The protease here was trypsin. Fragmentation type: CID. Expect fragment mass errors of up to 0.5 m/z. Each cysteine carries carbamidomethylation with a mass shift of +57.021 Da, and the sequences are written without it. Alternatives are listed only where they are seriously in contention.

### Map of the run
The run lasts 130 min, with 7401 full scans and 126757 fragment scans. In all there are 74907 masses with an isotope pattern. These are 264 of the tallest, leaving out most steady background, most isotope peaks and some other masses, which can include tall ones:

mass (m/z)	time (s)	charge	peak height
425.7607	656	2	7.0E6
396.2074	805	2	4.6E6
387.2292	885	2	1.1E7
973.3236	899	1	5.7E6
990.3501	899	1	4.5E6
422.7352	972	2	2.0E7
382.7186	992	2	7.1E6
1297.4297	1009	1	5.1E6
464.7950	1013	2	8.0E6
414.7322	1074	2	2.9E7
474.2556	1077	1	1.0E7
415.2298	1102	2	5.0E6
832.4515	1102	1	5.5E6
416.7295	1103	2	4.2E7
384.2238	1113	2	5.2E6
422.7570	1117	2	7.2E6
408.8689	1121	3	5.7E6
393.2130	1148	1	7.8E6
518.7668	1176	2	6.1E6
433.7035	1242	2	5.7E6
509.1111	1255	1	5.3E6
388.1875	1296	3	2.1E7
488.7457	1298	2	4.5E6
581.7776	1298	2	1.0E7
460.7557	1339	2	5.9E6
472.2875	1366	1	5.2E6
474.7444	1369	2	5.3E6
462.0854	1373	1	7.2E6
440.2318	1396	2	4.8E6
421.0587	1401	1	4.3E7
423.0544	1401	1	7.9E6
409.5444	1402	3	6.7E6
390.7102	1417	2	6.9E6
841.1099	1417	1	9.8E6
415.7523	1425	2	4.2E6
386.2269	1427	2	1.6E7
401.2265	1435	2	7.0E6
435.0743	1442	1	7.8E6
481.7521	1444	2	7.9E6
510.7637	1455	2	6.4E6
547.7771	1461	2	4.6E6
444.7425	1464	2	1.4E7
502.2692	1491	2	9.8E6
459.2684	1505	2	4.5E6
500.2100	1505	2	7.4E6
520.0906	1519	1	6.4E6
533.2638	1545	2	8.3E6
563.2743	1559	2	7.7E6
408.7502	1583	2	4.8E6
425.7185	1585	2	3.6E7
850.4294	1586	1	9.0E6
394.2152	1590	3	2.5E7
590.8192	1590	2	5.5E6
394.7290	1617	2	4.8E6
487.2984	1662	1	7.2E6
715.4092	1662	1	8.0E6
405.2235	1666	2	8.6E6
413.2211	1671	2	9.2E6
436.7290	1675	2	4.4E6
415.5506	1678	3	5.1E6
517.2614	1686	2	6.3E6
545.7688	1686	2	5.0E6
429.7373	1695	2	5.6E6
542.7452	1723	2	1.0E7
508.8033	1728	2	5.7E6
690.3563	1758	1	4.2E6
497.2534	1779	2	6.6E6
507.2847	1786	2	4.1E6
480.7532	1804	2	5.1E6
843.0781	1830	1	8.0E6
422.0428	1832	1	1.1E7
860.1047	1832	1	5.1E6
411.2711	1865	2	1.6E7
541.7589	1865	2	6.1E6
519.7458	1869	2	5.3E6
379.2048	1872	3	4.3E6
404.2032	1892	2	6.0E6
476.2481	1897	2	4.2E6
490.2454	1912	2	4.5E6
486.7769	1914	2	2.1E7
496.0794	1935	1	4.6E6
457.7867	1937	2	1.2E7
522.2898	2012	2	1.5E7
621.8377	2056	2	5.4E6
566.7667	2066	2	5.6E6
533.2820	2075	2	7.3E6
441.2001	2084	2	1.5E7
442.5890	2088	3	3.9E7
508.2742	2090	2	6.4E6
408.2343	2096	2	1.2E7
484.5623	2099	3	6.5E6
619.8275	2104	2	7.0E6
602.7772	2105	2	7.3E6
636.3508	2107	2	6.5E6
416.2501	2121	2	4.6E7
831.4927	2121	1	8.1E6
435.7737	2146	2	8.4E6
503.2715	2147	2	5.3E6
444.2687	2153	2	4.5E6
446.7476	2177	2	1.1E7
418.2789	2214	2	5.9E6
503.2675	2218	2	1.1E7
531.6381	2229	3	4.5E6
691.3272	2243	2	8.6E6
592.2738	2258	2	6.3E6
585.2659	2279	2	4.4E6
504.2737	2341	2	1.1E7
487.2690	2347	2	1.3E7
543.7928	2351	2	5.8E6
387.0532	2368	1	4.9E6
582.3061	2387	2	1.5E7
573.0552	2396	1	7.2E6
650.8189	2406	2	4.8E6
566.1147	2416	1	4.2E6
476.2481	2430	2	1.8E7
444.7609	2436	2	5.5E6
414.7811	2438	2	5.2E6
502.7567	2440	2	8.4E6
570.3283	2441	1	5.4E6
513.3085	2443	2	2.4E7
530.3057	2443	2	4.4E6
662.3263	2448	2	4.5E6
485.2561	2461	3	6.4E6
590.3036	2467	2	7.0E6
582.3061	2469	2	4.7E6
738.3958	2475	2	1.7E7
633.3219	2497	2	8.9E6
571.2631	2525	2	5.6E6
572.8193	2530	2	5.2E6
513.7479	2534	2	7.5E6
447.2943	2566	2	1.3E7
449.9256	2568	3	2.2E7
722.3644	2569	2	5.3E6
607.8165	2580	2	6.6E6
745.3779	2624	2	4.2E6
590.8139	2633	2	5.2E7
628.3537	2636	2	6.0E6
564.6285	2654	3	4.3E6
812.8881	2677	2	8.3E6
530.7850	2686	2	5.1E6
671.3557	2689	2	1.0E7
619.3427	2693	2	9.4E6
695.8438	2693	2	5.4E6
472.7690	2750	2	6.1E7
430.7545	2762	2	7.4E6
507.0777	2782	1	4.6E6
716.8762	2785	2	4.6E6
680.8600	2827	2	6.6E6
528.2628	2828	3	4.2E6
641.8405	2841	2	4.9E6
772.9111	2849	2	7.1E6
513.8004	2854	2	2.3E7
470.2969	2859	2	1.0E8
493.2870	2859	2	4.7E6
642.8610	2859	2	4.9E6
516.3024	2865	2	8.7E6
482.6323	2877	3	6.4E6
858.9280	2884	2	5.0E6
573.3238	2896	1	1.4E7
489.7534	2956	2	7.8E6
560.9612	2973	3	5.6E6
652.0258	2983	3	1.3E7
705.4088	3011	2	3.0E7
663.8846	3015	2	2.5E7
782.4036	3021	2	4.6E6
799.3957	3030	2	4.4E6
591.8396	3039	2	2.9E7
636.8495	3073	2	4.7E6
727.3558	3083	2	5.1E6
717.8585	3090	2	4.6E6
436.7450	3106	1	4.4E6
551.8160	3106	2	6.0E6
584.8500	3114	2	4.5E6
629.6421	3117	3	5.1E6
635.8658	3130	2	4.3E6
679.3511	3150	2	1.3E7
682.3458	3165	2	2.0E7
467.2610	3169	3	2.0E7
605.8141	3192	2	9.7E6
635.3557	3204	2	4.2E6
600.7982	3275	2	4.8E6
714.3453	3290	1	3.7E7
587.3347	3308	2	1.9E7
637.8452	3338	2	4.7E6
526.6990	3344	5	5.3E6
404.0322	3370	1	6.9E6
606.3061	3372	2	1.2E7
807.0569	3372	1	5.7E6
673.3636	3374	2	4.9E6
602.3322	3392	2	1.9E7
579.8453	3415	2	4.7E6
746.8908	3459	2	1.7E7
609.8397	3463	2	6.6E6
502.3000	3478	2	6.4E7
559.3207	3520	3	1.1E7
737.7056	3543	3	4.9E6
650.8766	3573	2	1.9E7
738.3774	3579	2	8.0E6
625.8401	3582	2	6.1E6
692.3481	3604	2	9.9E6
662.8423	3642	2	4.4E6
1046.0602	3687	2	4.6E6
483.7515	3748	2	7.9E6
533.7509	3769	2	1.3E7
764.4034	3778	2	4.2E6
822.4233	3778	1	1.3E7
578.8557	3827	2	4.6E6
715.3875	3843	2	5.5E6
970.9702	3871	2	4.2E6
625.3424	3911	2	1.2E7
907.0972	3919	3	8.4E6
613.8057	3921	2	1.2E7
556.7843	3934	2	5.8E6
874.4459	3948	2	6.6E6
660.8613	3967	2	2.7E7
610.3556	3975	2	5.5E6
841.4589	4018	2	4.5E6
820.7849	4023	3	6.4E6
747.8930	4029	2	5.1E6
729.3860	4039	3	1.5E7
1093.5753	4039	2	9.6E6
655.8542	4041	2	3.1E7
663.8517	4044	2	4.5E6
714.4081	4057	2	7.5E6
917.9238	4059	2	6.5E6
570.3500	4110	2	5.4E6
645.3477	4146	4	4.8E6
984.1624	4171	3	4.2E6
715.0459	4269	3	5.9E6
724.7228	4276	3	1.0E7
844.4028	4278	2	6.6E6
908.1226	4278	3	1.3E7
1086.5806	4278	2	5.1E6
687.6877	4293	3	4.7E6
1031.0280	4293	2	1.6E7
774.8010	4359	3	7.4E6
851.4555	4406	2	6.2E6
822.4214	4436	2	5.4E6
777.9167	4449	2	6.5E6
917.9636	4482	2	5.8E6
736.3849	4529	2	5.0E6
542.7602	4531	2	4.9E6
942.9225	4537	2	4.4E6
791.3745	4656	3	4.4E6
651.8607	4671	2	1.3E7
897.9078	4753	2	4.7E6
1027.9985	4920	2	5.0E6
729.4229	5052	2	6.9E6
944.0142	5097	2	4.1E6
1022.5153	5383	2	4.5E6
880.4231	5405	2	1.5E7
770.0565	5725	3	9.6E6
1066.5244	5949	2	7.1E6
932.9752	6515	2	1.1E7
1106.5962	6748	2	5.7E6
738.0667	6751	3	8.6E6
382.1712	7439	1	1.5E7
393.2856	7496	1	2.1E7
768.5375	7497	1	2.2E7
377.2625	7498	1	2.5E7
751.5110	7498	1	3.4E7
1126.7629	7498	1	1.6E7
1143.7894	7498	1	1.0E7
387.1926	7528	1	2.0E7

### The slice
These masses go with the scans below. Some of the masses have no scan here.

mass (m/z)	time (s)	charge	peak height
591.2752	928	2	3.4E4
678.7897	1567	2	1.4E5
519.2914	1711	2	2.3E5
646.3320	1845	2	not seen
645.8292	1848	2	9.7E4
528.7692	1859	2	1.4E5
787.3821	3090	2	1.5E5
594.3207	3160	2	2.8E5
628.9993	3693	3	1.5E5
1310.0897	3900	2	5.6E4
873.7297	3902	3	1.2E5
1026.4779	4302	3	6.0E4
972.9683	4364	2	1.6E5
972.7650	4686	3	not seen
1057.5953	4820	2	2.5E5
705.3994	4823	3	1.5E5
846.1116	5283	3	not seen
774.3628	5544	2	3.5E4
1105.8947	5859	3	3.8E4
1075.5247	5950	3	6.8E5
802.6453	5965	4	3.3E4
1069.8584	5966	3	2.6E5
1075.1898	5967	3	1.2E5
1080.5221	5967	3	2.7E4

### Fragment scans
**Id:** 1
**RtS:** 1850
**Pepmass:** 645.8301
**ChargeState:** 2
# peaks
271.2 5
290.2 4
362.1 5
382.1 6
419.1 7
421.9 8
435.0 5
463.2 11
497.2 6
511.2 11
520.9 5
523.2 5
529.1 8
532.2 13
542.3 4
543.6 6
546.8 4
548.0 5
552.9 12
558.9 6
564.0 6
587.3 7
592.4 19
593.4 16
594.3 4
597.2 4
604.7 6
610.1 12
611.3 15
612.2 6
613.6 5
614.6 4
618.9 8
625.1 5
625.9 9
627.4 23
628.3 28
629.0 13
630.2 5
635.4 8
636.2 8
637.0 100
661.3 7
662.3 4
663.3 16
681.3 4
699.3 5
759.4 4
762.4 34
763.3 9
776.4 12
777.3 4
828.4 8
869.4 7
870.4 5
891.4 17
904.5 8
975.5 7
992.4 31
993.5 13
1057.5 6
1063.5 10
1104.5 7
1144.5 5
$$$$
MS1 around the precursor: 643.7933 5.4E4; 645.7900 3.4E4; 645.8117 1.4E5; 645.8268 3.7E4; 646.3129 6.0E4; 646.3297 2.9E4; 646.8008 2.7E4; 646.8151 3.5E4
Fragment matches: 362.1 -> y3 | 463.2 -> y4 | 592.4 -> y5 | 663.3 -> y6 | 776.4 -> y7 | 904.5 -> y8 | 975.5 -> y9 | 1104.5 -> y10 | 552.9 -> y10^2 | 628.3 -> b6 | 699.3 -> b7 | 828.4 -> b8 | 1057.5 -> b10 | 1144.5 -> b11 | 759.4 -> y7-17 | 497.2 -> b5-18 | 611.3 -> b6-17 | 681.3 -> b7-18 | 637.0 -> prec-18^2 | 612.2 -> b6-17 isotope | 777.3 -> y7 isotope
Possible identities:
1) SVEAQLAETQSK, probability 0.99

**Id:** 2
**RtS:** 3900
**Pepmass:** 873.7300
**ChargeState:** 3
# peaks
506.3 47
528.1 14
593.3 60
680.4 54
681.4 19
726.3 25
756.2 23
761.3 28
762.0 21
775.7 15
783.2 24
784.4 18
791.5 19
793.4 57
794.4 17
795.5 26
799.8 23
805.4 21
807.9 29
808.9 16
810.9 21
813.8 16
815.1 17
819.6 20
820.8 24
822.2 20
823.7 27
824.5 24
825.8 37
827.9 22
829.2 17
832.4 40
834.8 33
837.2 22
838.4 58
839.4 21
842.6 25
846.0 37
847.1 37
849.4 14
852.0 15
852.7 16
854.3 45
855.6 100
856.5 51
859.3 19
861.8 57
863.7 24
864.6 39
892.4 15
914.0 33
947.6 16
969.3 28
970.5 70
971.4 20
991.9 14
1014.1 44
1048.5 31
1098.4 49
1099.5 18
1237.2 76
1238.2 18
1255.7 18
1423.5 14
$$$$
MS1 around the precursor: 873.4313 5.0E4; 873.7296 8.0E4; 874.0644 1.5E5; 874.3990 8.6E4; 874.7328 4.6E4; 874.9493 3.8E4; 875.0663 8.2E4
Fragment matches: 506.3 -> y4 | 593.3 -> y5 | 680.4 -> y6 | 793.4 -> y7 | 892.4 -> y8 | 761.3 -> y14^2 | 825.8 -> y15^2 | 947.6 -> y18^2 | 528.1 -> b5 | 726.3 -> b7 | 783.2 -> b8 | 854.3 -> b9 | 969.3 -> b10 | 1098.4 -> b11 | 1423.5 -> b14 | 864.6 -> b17^2 | 914.0 -> b18^2 | 970.5 -> b19^2 | 1014.1 -> b20^2 | 1237.2 -> b24^2 | 1048.5 -> b21-18^2 | 681.4 -> y6 isotope | 794.4 -> y7 isotope | 1099.5 -> b11 isotope
Possible identities:
1) AEPDDPTGADEPDLSGCVLSSPYVK, probability 0.99

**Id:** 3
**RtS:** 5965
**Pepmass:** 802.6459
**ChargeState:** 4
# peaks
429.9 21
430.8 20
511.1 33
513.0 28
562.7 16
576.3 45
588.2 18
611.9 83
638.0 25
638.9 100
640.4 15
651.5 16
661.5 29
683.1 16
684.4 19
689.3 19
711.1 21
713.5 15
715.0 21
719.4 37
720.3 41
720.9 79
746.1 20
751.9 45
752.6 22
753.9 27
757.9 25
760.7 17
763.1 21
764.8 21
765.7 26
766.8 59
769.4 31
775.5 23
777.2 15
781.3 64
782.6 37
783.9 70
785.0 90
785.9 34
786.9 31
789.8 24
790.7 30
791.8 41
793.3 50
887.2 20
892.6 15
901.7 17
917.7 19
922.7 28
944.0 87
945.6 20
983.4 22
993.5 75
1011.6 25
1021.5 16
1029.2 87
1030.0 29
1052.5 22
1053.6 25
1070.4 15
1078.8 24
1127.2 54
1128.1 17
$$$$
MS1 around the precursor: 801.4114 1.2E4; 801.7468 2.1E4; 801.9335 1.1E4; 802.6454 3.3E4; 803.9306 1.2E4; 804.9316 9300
Fragment matches: 588.2 -> y4 | 689.3 -> y5 | 983.4 -> y7 | 887.2 -> y14^2 | 944.0 -> y15^2 | 993.5 -> y16^2 | 1029.2 -> y17^2 | 1078.8 -> y18^2 | 1052.5 -> b10
Possible identities:
1) VALQSPDVELVAVNDPFITTDYMTYMFK, probability 0.90

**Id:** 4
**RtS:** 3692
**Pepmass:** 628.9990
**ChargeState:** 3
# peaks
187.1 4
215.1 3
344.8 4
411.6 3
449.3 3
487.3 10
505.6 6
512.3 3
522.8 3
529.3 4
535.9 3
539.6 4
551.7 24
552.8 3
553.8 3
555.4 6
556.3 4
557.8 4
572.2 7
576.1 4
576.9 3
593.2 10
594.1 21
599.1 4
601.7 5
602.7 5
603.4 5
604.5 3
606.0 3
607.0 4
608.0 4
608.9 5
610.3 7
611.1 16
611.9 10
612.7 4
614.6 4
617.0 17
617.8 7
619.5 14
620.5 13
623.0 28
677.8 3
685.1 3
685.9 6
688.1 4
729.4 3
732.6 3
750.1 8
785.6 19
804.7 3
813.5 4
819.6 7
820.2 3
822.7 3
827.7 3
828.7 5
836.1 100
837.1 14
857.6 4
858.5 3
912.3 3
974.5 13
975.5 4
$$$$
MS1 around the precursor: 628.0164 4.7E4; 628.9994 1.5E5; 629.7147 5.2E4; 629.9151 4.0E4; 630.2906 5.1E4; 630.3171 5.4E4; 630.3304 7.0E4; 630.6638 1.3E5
Fragment matches: 449.3 -> y9^2 | 555.4 -> y11^2 | 750.1 -> y14^2 | 785.6 -> y15^2 | 836.1 -> y16^2 | 187.1 -> a2 | 551.7 -> b10^2 or y16-18^3
Possible identities:
1) TLTAEEMVLLSGAHTVGR, probability 0.98

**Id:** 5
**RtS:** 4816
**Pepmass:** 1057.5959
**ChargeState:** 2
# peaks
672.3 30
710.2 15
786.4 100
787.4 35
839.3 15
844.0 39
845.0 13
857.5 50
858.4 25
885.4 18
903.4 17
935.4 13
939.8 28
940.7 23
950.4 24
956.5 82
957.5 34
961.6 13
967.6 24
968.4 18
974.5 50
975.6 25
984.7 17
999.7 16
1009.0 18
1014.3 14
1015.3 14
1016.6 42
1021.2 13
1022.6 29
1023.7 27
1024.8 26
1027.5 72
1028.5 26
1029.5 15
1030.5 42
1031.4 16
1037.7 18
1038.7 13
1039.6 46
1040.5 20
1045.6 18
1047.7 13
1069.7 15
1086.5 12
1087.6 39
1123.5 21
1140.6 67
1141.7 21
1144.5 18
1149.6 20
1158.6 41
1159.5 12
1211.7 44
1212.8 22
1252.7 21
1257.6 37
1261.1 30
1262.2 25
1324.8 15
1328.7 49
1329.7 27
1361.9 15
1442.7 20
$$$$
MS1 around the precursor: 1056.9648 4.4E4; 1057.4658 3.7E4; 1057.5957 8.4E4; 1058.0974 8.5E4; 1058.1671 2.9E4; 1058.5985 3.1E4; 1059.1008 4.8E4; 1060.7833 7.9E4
Fragment matches: 672.3 -> y6 | 786.4 -> y7 | 857.5 -> y8 | 956.5 -> y9 | 1027.5 -> y10 | 1140.6 -> y11 | 1211.7 -> y12 | 1324.8 -> y13 | 903.4 -> b10 | 974.5 -> b11 | 1087.6 -> b12 | 1158.6 -> b13 | 1257.6 -> b14 | 1328.7 -> b15 | 1442.7 -> b16 | 885.4 -> b10-18 | 1069.7 -> b12-18 | 787.4 -> y7 isotope | 858.4 -> y8 isotope | 957.5 -> y9 isotope | 975.6 -> b11 isotope | 1028.5 -> y10 isotope | 1141.7 -> y11 isotope | 1159.5 -> b13 isotope | 1212.8 -> y12 isotope | 1329.7 -> b15 isotope
Possible identities:
1) IAAGFTTGALAIAVANPTDLVK, probability 0.90

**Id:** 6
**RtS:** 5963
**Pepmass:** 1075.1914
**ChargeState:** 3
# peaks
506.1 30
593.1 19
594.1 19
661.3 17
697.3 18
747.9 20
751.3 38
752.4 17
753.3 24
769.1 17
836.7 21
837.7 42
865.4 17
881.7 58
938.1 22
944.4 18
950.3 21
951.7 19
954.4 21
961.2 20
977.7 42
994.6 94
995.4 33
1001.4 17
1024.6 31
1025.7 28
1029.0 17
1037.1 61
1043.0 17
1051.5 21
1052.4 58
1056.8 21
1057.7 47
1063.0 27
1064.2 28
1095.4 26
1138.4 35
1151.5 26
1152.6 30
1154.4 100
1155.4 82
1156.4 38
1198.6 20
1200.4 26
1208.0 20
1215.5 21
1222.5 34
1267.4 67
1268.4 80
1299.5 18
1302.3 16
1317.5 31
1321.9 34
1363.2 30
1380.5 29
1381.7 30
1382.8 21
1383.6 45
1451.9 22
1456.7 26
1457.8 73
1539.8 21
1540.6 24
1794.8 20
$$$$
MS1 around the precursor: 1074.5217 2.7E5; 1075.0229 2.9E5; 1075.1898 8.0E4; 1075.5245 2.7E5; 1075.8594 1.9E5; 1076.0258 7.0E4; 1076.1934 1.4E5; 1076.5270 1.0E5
Compared with scan 3, this peptide measures about 16.00 Da heavier. Shared peaks include that scan's b10. Moved by the same mass, divided by the ion's charge: that scan's y15^2 to 951.7, y16^2 to 1001.4, y17^2 to 1037.1.
Fragment matches: 1215.5 -> y9 | 951.7 -> y15^2 | 1001.4 -> y16^2 | 1037.1 -> y17^2 | 1208.0 -> y20^2 | 1363.2 -> y23^2 | 1052.4 -> b10 | 1151.5 -> b11 | 1222.5 -> b12 | 1794.8 -> b17 | 954.4 -> b18^2 | 1268.4 -> b23^2 | 1299.5 -> y10-17 | 1456.7 -> b26-18^2
Possible identities:
1) VALQSPDVELVAVNDPFITTDYM(+15.99)TYMFK, probability 0.65
2) VALQSPDVELVAVNDPFITTDYMTYM(+15.99)FK, probability 0.20
The fragments leave the site open.

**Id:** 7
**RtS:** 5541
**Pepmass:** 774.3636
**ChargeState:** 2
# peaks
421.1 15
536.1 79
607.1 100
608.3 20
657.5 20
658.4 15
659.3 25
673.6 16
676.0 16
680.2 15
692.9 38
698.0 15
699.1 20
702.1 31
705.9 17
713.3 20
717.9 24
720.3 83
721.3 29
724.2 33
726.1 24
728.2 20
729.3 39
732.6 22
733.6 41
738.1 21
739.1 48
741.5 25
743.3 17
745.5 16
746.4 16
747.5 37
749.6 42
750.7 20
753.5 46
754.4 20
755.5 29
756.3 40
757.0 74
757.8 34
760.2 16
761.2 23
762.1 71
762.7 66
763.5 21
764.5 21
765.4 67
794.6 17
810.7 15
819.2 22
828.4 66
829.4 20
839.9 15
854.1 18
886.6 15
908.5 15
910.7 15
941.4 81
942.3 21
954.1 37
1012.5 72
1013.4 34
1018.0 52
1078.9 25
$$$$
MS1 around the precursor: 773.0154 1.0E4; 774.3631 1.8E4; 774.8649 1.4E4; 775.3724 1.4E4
Fragment matches: 421.1 -> y3 | 536.1 -> y4 | 607.1 -> y5 | 720.3 -> y6 | 819.2 -> y7 | 717.9 -> y13^2 | 729.3 -> b7 | 828.4 -> b8 | 941.4 -> b9 | 1012.5 -> b10 | 765.4 -> prec-18^2 | 608.3 -> y5 isotope | 721.3 -> y6 isotope | 829.4 -> b8 isotope | 942.3 -> b9 isotope | 1013.4 -> b10 isotope
Possible identities:
1) (+42.01)-ANIDMAAVLADMDR, probability 0.99

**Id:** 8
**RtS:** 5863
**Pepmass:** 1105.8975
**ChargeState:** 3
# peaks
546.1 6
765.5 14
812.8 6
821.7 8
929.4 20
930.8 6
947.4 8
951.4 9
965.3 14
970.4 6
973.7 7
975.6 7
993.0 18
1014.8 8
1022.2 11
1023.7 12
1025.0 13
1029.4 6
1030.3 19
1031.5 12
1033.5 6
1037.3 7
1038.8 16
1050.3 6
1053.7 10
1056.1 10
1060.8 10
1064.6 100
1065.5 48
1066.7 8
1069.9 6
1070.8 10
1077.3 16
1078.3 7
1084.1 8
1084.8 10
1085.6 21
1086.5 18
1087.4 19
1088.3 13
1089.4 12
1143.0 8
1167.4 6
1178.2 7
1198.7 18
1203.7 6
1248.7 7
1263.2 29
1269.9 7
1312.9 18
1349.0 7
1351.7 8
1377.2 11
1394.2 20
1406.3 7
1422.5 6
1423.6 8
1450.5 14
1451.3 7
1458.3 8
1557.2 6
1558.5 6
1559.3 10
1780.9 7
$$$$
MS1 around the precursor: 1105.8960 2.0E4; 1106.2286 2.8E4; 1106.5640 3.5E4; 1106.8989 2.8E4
Fragment matches: 765.5 -> y14^2 | 929.4 -> y17^2 | 965.3 -> y18^2 | 1085.6 -> y20^2 | 1198.7 -> y22^2 | 1263.2 -> y23^2 | 1377.2 -> y25^2 | 1450.5 -> y26^2 | 1558.5 -> y28^2 | 1033.5 -> b9 | 951.4 -> b17^2 | 1394.2 -> b25^2 | 1557.2 -> b28^2 | 1312.9 -> y24^2 or b24^2
Possible identities:
1) SLSEFQVELIQLASQLN(+0.98)GDHVLNSYPDIGK, probability 0.60
2) SLSEFQVELIQLASQLNGDHVLN(+0.98)SYPDIGK, probability 0.20
The fragments leave the site open.

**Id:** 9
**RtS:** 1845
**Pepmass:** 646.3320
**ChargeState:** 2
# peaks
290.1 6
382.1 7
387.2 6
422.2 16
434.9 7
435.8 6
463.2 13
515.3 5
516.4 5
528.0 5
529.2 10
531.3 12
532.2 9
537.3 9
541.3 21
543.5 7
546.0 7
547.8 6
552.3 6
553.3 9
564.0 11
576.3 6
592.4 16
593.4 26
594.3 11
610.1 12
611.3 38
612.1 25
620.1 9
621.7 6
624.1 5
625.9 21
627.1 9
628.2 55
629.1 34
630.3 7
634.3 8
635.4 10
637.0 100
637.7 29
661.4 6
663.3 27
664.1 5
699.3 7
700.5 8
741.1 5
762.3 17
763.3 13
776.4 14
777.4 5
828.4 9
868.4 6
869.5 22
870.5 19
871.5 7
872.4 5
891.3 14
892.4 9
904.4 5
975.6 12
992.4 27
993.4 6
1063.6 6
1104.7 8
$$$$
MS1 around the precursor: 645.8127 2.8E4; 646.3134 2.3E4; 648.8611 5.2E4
Fragment matches: 463.2 -> y4 | 592.4 -> y5 | 663.3 -> y6 | 776.4 -> y7 | 904.4 -> y8 | 975.6 -> y9 | 1104.7 -> y10 | 387.2 -> b4 | 515.3 -> b5 | 628.2 -> b6 | 699.3 -> b7 | 828.4 -> b8 | 611.3 -> b6-17 | 637.0 -> prec-18^2 | 777.4 -> y7 isotope
Possible identities:
1) SVEAQLAETQSK with an M+1 precursor, probability 0.99

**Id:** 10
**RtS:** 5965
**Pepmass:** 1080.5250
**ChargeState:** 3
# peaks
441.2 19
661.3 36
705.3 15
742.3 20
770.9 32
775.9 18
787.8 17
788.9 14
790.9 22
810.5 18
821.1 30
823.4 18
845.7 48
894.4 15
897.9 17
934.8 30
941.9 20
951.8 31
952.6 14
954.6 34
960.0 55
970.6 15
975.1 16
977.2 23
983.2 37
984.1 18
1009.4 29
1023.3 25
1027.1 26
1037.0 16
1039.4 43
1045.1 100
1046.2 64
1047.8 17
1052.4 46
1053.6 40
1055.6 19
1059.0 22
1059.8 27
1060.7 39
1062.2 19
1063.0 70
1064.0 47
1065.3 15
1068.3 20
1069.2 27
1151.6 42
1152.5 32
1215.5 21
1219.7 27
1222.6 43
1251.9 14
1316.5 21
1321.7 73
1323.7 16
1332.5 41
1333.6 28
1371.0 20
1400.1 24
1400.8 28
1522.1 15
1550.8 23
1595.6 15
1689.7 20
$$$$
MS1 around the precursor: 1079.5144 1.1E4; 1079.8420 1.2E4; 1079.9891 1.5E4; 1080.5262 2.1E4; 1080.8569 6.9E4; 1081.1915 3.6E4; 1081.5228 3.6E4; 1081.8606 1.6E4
Relative to scan 3, the neutral mass is about 32.00 Da heavier. Recurring here: scan 3's b10. Moved by the same mass, divided by the ion's charge: that scan's y15^2 to 960.0, y16^2 to 1009.4, y17^2 to 1045.1.
Fragment matches: 441.2 -> y3 | 705.3 -> y5 | 1332.5 -> y10 | 1689.7 -> y13 | 960.0 -> y15^2 | 1009.4 -> y16^2 | 1045.1 -> y17^2 | 1215.5 -> y20^2 | 1371.0 -> y23^2 | 810.5 -> b8 | 1052.4 -> b10 | 1151.6 -> b11 | 1222.6 -> b12 | 1321.7 -> b13 | 661.3 -> b13^2 | 1550.8 -> b15 | 775.9 -> b15^2 | 897.9 -> b17^2 | 954.6 -> b18^2 | 1055.6 -> b20^2 | 1400.1 -> b25^2 | 1152.5 -> b11 isotope | 1333.6 -> y10 isotope
Possible identities:
1) VALQSPDVELVAVNDPFITTDYM(+15.99)TYM(+15.99)FK, probability 0.90

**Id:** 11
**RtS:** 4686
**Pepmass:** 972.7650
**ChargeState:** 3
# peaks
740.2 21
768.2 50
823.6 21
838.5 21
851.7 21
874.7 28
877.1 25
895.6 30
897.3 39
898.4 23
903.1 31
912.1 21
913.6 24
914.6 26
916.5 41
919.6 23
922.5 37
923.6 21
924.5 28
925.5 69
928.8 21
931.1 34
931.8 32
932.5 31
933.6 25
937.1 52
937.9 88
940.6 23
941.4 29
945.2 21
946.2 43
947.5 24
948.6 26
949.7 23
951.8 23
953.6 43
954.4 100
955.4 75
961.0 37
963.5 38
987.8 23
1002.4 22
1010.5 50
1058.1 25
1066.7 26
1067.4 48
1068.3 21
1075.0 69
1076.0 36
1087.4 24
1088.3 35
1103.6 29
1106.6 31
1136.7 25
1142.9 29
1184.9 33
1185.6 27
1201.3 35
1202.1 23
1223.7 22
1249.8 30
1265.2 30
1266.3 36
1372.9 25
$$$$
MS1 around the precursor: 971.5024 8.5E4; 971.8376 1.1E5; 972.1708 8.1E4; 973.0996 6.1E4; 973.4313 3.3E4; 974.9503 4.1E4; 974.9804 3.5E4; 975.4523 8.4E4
Fragment matches: 768.2 -> y6 | 897.3 -> y7 | 1067.4 -> y9 | 1142.9 -> y19^2 | 740.2 -> b13^2 | 925.5 -> b16^2 | 954.4 -> b17^2 | 1075.0 -> b19^2 | 1184.9 -> b21^2 | 1249.8 -> b22^2 | 1010.5 -> y8 or b18^2 | 1103.6 -> b10 or b20^2 | 898.4 -> y7 isotope | 1068.3 -> y9 isotope
Possible identities:
1) RTESSAPIFNMEDIEEGIEGYEDER, probability 0.90

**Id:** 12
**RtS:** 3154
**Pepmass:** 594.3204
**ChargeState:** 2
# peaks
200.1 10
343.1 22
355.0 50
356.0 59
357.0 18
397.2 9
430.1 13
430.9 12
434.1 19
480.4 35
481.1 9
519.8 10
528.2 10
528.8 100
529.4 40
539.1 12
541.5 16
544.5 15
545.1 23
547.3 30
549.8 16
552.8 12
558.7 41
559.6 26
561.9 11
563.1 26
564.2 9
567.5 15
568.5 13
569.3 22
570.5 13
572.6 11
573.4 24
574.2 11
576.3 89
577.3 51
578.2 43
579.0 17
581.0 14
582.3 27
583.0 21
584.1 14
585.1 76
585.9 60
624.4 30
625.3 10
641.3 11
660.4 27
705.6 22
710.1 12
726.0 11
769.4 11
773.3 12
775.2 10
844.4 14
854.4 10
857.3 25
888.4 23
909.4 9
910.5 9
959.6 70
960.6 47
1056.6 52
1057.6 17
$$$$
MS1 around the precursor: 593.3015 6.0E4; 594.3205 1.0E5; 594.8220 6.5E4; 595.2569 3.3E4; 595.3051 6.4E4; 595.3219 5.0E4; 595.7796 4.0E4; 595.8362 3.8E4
Fragment matches: 434.1 -> y4 | 547.3 -> y5 | 660.4 -> y6 | 888.4 -> y8 | 959.6 -> y9 | 480.4 -> y9^2 | 1056.6 -> y10 | 528.8 -> y10^2 | 528.2 -> b5 | 641.3 -> b6 | 397.2 -> b4-18 | 585.1 -> prec-18^2 | 960.6 -> y9 isotope | 1057.6 -> y10 isotope
Possible identities:
1) MPADLIISAEK, probability 0.99

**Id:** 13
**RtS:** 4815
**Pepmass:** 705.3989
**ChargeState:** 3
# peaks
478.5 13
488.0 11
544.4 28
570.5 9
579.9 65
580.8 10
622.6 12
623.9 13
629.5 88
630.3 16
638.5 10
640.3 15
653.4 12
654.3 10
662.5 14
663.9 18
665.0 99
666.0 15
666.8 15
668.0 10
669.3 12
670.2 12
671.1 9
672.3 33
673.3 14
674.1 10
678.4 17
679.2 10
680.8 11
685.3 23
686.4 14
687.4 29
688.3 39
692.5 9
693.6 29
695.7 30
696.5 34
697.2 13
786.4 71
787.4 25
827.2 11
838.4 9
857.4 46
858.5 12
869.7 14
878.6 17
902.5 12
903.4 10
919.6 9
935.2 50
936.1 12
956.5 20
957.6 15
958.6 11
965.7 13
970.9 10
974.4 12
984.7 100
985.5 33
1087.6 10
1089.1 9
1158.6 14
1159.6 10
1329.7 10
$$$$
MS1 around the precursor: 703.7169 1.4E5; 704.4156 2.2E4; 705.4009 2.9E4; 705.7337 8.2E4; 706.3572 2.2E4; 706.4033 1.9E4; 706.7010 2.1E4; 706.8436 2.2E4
Same neutral mass as scan 5, at another charge and at about the same time. Shared peaks include that scan's b11, b12, b13, y6, y7, y8 and y9.
Fragment matches: 672.3 -> y6 | 786.4 -> y7 | 857.4 -> y8 | 956.5 -> y9 | 965.7 -> y20^2 | 974.4 -> b11 | 488.0 -> b11^2 | 1087.6 -> b12 | 544.4 -> b12^2 | 1158.6 -> b13 | 579.9 -> b13^2 | 629.5 -> b14^2 | 665.0 -> b15^2 | 878.6 -> b19^2 | 935.2 -> b20^2 | 984.7 -> b21^2 | 673.3 -> y6 isotope | 787.4 -> y7 isotope | 858.5 -> y8 isotope | 957.6 -> y9 isotope | 1159.6 -> b13 isotope
Possible identities:
1) IAAGFTTGALAIAVANPTDLVK, probability 0.90

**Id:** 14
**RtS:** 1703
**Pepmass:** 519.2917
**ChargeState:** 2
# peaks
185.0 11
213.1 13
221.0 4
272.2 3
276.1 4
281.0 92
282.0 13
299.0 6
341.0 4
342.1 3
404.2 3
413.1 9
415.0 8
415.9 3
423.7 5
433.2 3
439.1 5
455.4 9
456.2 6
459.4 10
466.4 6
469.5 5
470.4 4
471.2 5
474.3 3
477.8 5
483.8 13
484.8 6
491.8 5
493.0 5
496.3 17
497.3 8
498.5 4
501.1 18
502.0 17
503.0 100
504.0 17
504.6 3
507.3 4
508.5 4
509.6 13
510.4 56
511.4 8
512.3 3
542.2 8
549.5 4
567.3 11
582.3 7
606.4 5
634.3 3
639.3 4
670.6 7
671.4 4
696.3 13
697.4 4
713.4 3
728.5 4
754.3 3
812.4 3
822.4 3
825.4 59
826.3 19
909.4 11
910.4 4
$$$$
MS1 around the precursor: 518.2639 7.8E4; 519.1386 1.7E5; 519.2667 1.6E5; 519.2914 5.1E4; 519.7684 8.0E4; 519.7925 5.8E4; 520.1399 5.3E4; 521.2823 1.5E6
Fragment matches: 272.2 -> y2 | 582.3 -> y5 | 754.3 -> y7 | 825.4 -> y8 | 413.1 -> y8^2 | 213.1 -> b2 | 634.3 -> b7-18 | 185.0 -> a2 | 510.4 -> prec-18^2 | 826.3 -> y8 isotope
Possible identities:
1) VIAGDPVNPR, probability 0.50
2) VLAGDPVNPR, probability 0.20
I/L variants: identical fragment masses.

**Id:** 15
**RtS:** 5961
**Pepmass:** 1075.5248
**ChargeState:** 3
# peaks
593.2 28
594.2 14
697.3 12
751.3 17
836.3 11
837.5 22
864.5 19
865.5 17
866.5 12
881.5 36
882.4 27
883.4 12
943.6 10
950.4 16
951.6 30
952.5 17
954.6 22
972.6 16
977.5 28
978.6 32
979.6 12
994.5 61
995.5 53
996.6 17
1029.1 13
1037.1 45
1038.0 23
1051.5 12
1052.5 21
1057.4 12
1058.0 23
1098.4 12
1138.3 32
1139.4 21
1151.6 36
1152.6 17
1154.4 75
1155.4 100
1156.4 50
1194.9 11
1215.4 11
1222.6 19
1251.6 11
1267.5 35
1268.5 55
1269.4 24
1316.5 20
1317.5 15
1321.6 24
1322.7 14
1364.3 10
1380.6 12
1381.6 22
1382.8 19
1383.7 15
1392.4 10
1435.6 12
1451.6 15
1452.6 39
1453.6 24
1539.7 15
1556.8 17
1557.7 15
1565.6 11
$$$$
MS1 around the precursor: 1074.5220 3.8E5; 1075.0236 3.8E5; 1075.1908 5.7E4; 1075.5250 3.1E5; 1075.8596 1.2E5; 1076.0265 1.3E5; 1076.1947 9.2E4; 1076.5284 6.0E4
Fragment matches: 836.3 -> y6 | 1215.4 -> y9 | 1316.5 -> y10 | 837.5 -> y13^2 | 951.6 -> y15^2 | 1037.1 -> y17^2 | 1052.5 -> b10 | 1151.6 -> b11 | 1222.6 -> b12 | 1321.6 -> b13 | 1435.6 -> b14 | 954.6 -> b18^2 | 1194.9 -> b22^2 | 1268.5 -> b23^2 | 1539.7 -> b27^2 | 1152.6 -> b11 isotope | 1317.5 -> y10 isotope | 1322.7 -> b13 isotope
Possible identities:
1) VALQSPDVELVAVNDPFITTDYM(+15.99)TYMFK with an M+1 precursor, probability 0.55
2) VALQSPDVELVAVNDPFITTDYMTYM(+15.99)FK with an M+1 precursor, probability 0.35
The fragments leave the site open.

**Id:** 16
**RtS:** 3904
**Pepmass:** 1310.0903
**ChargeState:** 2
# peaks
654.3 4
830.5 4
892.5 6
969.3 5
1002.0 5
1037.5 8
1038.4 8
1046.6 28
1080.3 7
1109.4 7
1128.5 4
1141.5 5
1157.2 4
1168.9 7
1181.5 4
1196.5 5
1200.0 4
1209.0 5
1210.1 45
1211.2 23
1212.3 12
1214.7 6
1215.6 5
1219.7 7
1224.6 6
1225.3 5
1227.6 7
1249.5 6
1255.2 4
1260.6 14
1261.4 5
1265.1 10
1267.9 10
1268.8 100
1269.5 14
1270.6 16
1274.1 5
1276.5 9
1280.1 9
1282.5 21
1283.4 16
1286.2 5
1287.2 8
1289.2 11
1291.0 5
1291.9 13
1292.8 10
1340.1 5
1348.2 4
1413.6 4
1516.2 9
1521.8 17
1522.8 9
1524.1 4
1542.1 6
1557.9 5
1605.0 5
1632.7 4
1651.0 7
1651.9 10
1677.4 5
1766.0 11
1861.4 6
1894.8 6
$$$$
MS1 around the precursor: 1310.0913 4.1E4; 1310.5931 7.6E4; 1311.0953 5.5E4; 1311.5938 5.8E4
Fragment matches: 892.5 -> y8 | 1109.4 -> y10 | 1196.5 -> y11 | 1521.8 -> y14 | 1766.0 -> y16 | 1046.6 -> y20^2 | 1210.1 -> y23^2 | 969.3 -> b10 | 1632.7 -> y15-18 | 1037.5 -> y20-18^2 | 1080.3 -> b11-18 | 1282.5 -> a13 | 1522.8 -> y14 isotope
Possible identities:
1) AEPDDPTGADEPDLSGCVLSSPYVK, probability 0.90

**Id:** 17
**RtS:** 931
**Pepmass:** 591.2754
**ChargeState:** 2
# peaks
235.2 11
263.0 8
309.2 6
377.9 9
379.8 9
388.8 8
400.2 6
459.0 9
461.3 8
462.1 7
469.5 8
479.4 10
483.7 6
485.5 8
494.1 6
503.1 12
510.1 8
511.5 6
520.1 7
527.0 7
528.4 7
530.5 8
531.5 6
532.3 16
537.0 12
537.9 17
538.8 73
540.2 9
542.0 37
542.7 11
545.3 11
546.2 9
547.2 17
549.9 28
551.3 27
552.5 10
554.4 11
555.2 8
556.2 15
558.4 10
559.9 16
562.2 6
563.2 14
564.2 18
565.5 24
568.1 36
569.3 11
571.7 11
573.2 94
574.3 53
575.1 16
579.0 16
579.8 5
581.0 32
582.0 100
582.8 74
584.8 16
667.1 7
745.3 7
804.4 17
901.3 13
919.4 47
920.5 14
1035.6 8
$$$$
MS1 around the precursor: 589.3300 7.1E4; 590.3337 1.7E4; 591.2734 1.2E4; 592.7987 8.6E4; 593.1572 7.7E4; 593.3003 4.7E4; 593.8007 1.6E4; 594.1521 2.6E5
Fragment matches: 574.3 -> y5 | 804.4 -> y7 | 919.4 -> y8 | 542.0 -> y9^2 | 263.0 -> b2 | 479.4 -> b4 | 1035.6 -> b9 | 901.3 -> y8-18 | 461.3 -> b4-18 | 235.2 -> a2 | 582.0 -> prec-18^2 | 575.1 -> y5 isotope | 920.5 -> y8 isotope
Possible identities:
1) VYDTENANQK, probability 0.99

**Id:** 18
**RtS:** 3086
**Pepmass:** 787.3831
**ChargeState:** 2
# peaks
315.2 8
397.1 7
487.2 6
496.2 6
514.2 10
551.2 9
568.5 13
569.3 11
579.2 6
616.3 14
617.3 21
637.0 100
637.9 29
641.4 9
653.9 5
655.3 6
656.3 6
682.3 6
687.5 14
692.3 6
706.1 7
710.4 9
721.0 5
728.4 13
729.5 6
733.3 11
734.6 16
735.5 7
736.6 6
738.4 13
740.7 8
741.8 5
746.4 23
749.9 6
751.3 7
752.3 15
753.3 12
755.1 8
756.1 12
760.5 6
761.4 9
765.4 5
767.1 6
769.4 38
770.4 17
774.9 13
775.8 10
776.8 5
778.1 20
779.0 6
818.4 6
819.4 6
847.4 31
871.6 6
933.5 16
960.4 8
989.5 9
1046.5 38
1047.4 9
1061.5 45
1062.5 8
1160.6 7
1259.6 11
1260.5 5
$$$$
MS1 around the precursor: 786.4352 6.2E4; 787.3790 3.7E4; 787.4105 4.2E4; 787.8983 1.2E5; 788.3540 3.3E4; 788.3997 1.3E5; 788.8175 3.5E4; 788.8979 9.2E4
Fragment matches: 315.2 -> y3 | 818.4 -> y8 | 933.5 -> y9 | 1046.5 -> y10 | 641.4 -> b6 | 1259.6 -> b12 | 397.1 -> b4-18 | 738.4 -> b7-18 | 728.4 -> a7 | 1047.4 -> y10 isotope | 1260.5 -> b12 isotope
Possible identities:
1) ELDGILDSSEAEPAK, probability 0.90

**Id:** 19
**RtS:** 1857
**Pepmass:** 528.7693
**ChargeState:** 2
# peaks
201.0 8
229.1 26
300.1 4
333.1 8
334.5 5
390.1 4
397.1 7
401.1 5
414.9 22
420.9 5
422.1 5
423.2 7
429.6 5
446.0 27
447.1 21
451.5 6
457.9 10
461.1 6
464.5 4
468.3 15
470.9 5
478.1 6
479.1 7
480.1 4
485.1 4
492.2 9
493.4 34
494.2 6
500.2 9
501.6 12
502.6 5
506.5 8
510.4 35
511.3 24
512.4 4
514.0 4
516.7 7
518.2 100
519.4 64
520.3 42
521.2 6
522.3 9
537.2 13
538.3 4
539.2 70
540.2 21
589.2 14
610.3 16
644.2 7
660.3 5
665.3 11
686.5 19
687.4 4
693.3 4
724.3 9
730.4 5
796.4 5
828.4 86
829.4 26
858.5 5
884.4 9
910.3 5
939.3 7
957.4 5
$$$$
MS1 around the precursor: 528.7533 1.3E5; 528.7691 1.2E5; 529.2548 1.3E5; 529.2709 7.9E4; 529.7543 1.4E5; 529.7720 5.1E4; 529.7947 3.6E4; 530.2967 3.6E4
Fragment matches: 333.1 -> y3 | 518.2 -> y5 | 589.2 -> y6 | 660.3 -> y7 | 828.4 -> y9 | 957.4 -> y10 | 229.1 -> b2 | 397.1 -> b4 | 468.3 -> b5 | 539.2 -> b6 | 610.3 -> b7 | 724.3 -> b8 | 500.2 -> y5-18 | 201.0 -> a2 | 519.4 -> prec-18^2 | 540.2 -> b6 isotope | 829.4 -> y9 isotope
Possible identities:
1) VEPAAAANSQV, probability 0.99

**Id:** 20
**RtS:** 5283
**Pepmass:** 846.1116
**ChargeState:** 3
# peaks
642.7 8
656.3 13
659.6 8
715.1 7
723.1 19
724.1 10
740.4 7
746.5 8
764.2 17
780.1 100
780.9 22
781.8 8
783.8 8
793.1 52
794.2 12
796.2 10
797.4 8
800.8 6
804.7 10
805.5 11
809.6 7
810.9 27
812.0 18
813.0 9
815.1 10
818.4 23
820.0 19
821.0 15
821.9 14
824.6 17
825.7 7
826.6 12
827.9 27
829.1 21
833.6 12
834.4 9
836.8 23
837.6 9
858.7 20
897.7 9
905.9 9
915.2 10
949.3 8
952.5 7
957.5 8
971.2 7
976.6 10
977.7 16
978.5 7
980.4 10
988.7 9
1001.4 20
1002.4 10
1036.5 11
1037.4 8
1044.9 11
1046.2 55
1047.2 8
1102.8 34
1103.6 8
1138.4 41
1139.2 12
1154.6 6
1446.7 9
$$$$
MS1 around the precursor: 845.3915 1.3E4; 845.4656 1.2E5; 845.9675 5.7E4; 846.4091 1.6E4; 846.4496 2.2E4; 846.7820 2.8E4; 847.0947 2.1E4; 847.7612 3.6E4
Fragment matches: 656.3 -> y6 | 642.7 -> y13^2 | 793.1 -> y17^2 | 858.7 -> y18^2 | 915.2 -> y19^2 | 988.7 -> y20^2 | 659.6 -> y20^3 | 1046.2 -> y21^2 | 1102.8 -> y22^2 | 1138.4 -> y23^2 | 952.5 -> b8 | 976.6 -> b20^2
Possible identities:
1) NFAIDFLMGGVSAAVSKTAAAPIER, probability 0.65
2) NFALDFLMGGVSAAVSKTAAAPIER, probability 0.30
I/L variants: identical fragment masses.

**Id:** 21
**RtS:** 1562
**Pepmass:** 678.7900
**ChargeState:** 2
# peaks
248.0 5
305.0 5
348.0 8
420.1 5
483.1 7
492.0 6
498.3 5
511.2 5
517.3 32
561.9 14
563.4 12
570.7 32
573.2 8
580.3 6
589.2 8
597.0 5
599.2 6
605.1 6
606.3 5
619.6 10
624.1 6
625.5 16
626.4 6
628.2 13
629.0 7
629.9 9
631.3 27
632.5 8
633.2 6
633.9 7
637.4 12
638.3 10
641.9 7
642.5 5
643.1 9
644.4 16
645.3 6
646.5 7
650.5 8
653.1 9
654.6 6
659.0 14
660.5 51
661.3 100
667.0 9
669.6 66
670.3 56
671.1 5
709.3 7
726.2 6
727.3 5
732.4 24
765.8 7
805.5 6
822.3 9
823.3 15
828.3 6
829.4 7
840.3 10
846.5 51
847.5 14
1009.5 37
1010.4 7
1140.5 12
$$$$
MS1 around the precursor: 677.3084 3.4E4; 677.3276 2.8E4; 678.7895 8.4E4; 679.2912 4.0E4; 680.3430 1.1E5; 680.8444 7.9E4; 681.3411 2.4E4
Fragment matches: 248.0 -> y2 | 305.0 -> y3 | 420.1 -> y4 | 517.3 -> y5 | 631.3 -> y6 | 732.4 -> y7 | 846.5 -> y8 | 1009.5 -> y9 | 1140.5 -> y10 | 570.7 -> y10^2 | 628.2 -> y11^2 | 348.0 -> b3 | 511.2 -> b4 | 726.2 -> b6 | 840.3 -> b7 | 829.4 -> y8-17 | 561.9 -> y10-18^2 | 709.3 -> b6-17 | 822.3 -> b7-18 | 823.3 -> b7-17 | 669.6 -> prec-18^2 | 632.5 -> y6 isotope | 847.5 -> y8 isotope | 1010.4 -> y9 isotope
Possible identities:
1) TDMYNTNPDGTK, probability 0.99

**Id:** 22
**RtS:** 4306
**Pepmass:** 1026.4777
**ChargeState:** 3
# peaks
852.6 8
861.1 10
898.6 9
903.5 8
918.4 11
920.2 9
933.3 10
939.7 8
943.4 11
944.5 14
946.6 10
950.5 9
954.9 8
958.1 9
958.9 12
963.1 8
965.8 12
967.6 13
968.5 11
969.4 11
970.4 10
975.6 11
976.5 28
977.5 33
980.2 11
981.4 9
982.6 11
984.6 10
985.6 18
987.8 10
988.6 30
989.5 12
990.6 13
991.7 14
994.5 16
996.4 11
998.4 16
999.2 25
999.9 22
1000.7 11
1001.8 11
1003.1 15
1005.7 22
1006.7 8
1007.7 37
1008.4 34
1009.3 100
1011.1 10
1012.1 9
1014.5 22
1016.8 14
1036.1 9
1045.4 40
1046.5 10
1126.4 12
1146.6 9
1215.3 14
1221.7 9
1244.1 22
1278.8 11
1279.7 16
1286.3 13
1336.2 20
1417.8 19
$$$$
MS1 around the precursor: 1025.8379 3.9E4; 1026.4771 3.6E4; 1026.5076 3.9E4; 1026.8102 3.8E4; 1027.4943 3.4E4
Fragment matches: 988.6 -> y9 | 1045.4 -> y10 | 1146.6 -> y11 | 1126.4 -> b11 | 989.5 -> y9 isotope | 1046.5 -> y10 isotope
Possible identities:
1) GVAADLSHCNTPSQVMDFTGPAELASCLK with an M+1 precursor, probability 0.50

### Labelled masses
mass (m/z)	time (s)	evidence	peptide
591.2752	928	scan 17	VYDTENANQK
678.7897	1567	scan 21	TDMYNTNPDGTK
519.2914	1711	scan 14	VIAGDPVNPR (only a guess)
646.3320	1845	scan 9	SVEAQLAETQSK with an M+1 precursor
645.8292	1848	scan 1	SVEAQLAETQSK
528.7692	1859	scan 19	VEPAAAANSQV
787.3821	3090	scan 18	ELDGILDSSEAEPAK
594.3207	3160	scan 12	MPADLIISAEK
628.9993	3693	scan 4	TLTAEEMVLLSGAHTVGR
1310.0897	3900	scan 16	AEPDDPTGADEPDLSGCVLSSPYVK
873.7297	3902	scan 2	AEPDDPTGADEPDLSGCVLSSPYVK
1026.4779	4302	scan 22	GVAADLSHCNTPSQVMDFTGPAELASCLK with an M+1 precursor (only a guess)
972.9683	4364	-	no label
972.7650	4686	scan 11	RTESSAPIFNMEDIEEGIEGYEDER
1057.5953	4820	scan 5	IAAGFTTGALAIAVANPTDLVK
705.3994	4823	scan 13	IAAGFTTGALAIAVANPTDLVK
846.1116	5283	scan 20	NFAIDFLMGGVSAAVSKTAAAPIER (I or L uncertain)
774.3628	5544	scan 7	(+42.01)-ANIDMAAVLADMDR
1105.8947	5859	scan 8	SLSEFQVELIQLASQLN(+0.98)GDHVLNSYPDIGK (uncertain)
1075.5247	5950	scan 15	VALQSPDVELVAVNDPFITTDYM(+15.99)TYMFK with an M+1 precursor (site uncertain)
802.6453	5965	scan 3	VALQSPDVELVAVNDPFITTDYMTYMFK
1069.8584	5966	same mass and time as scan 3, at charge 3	VALQSPDVELVAVNDPFITTDYMTYMFK
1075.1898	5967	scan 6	VALQSPDVELVAVNDPFITTDYM(+15.99)TYMFK (site uncertain)
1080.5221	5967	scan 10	VALQSPDVELVAVNDPFITTDYM(+15.99)TYM(+15.99)FK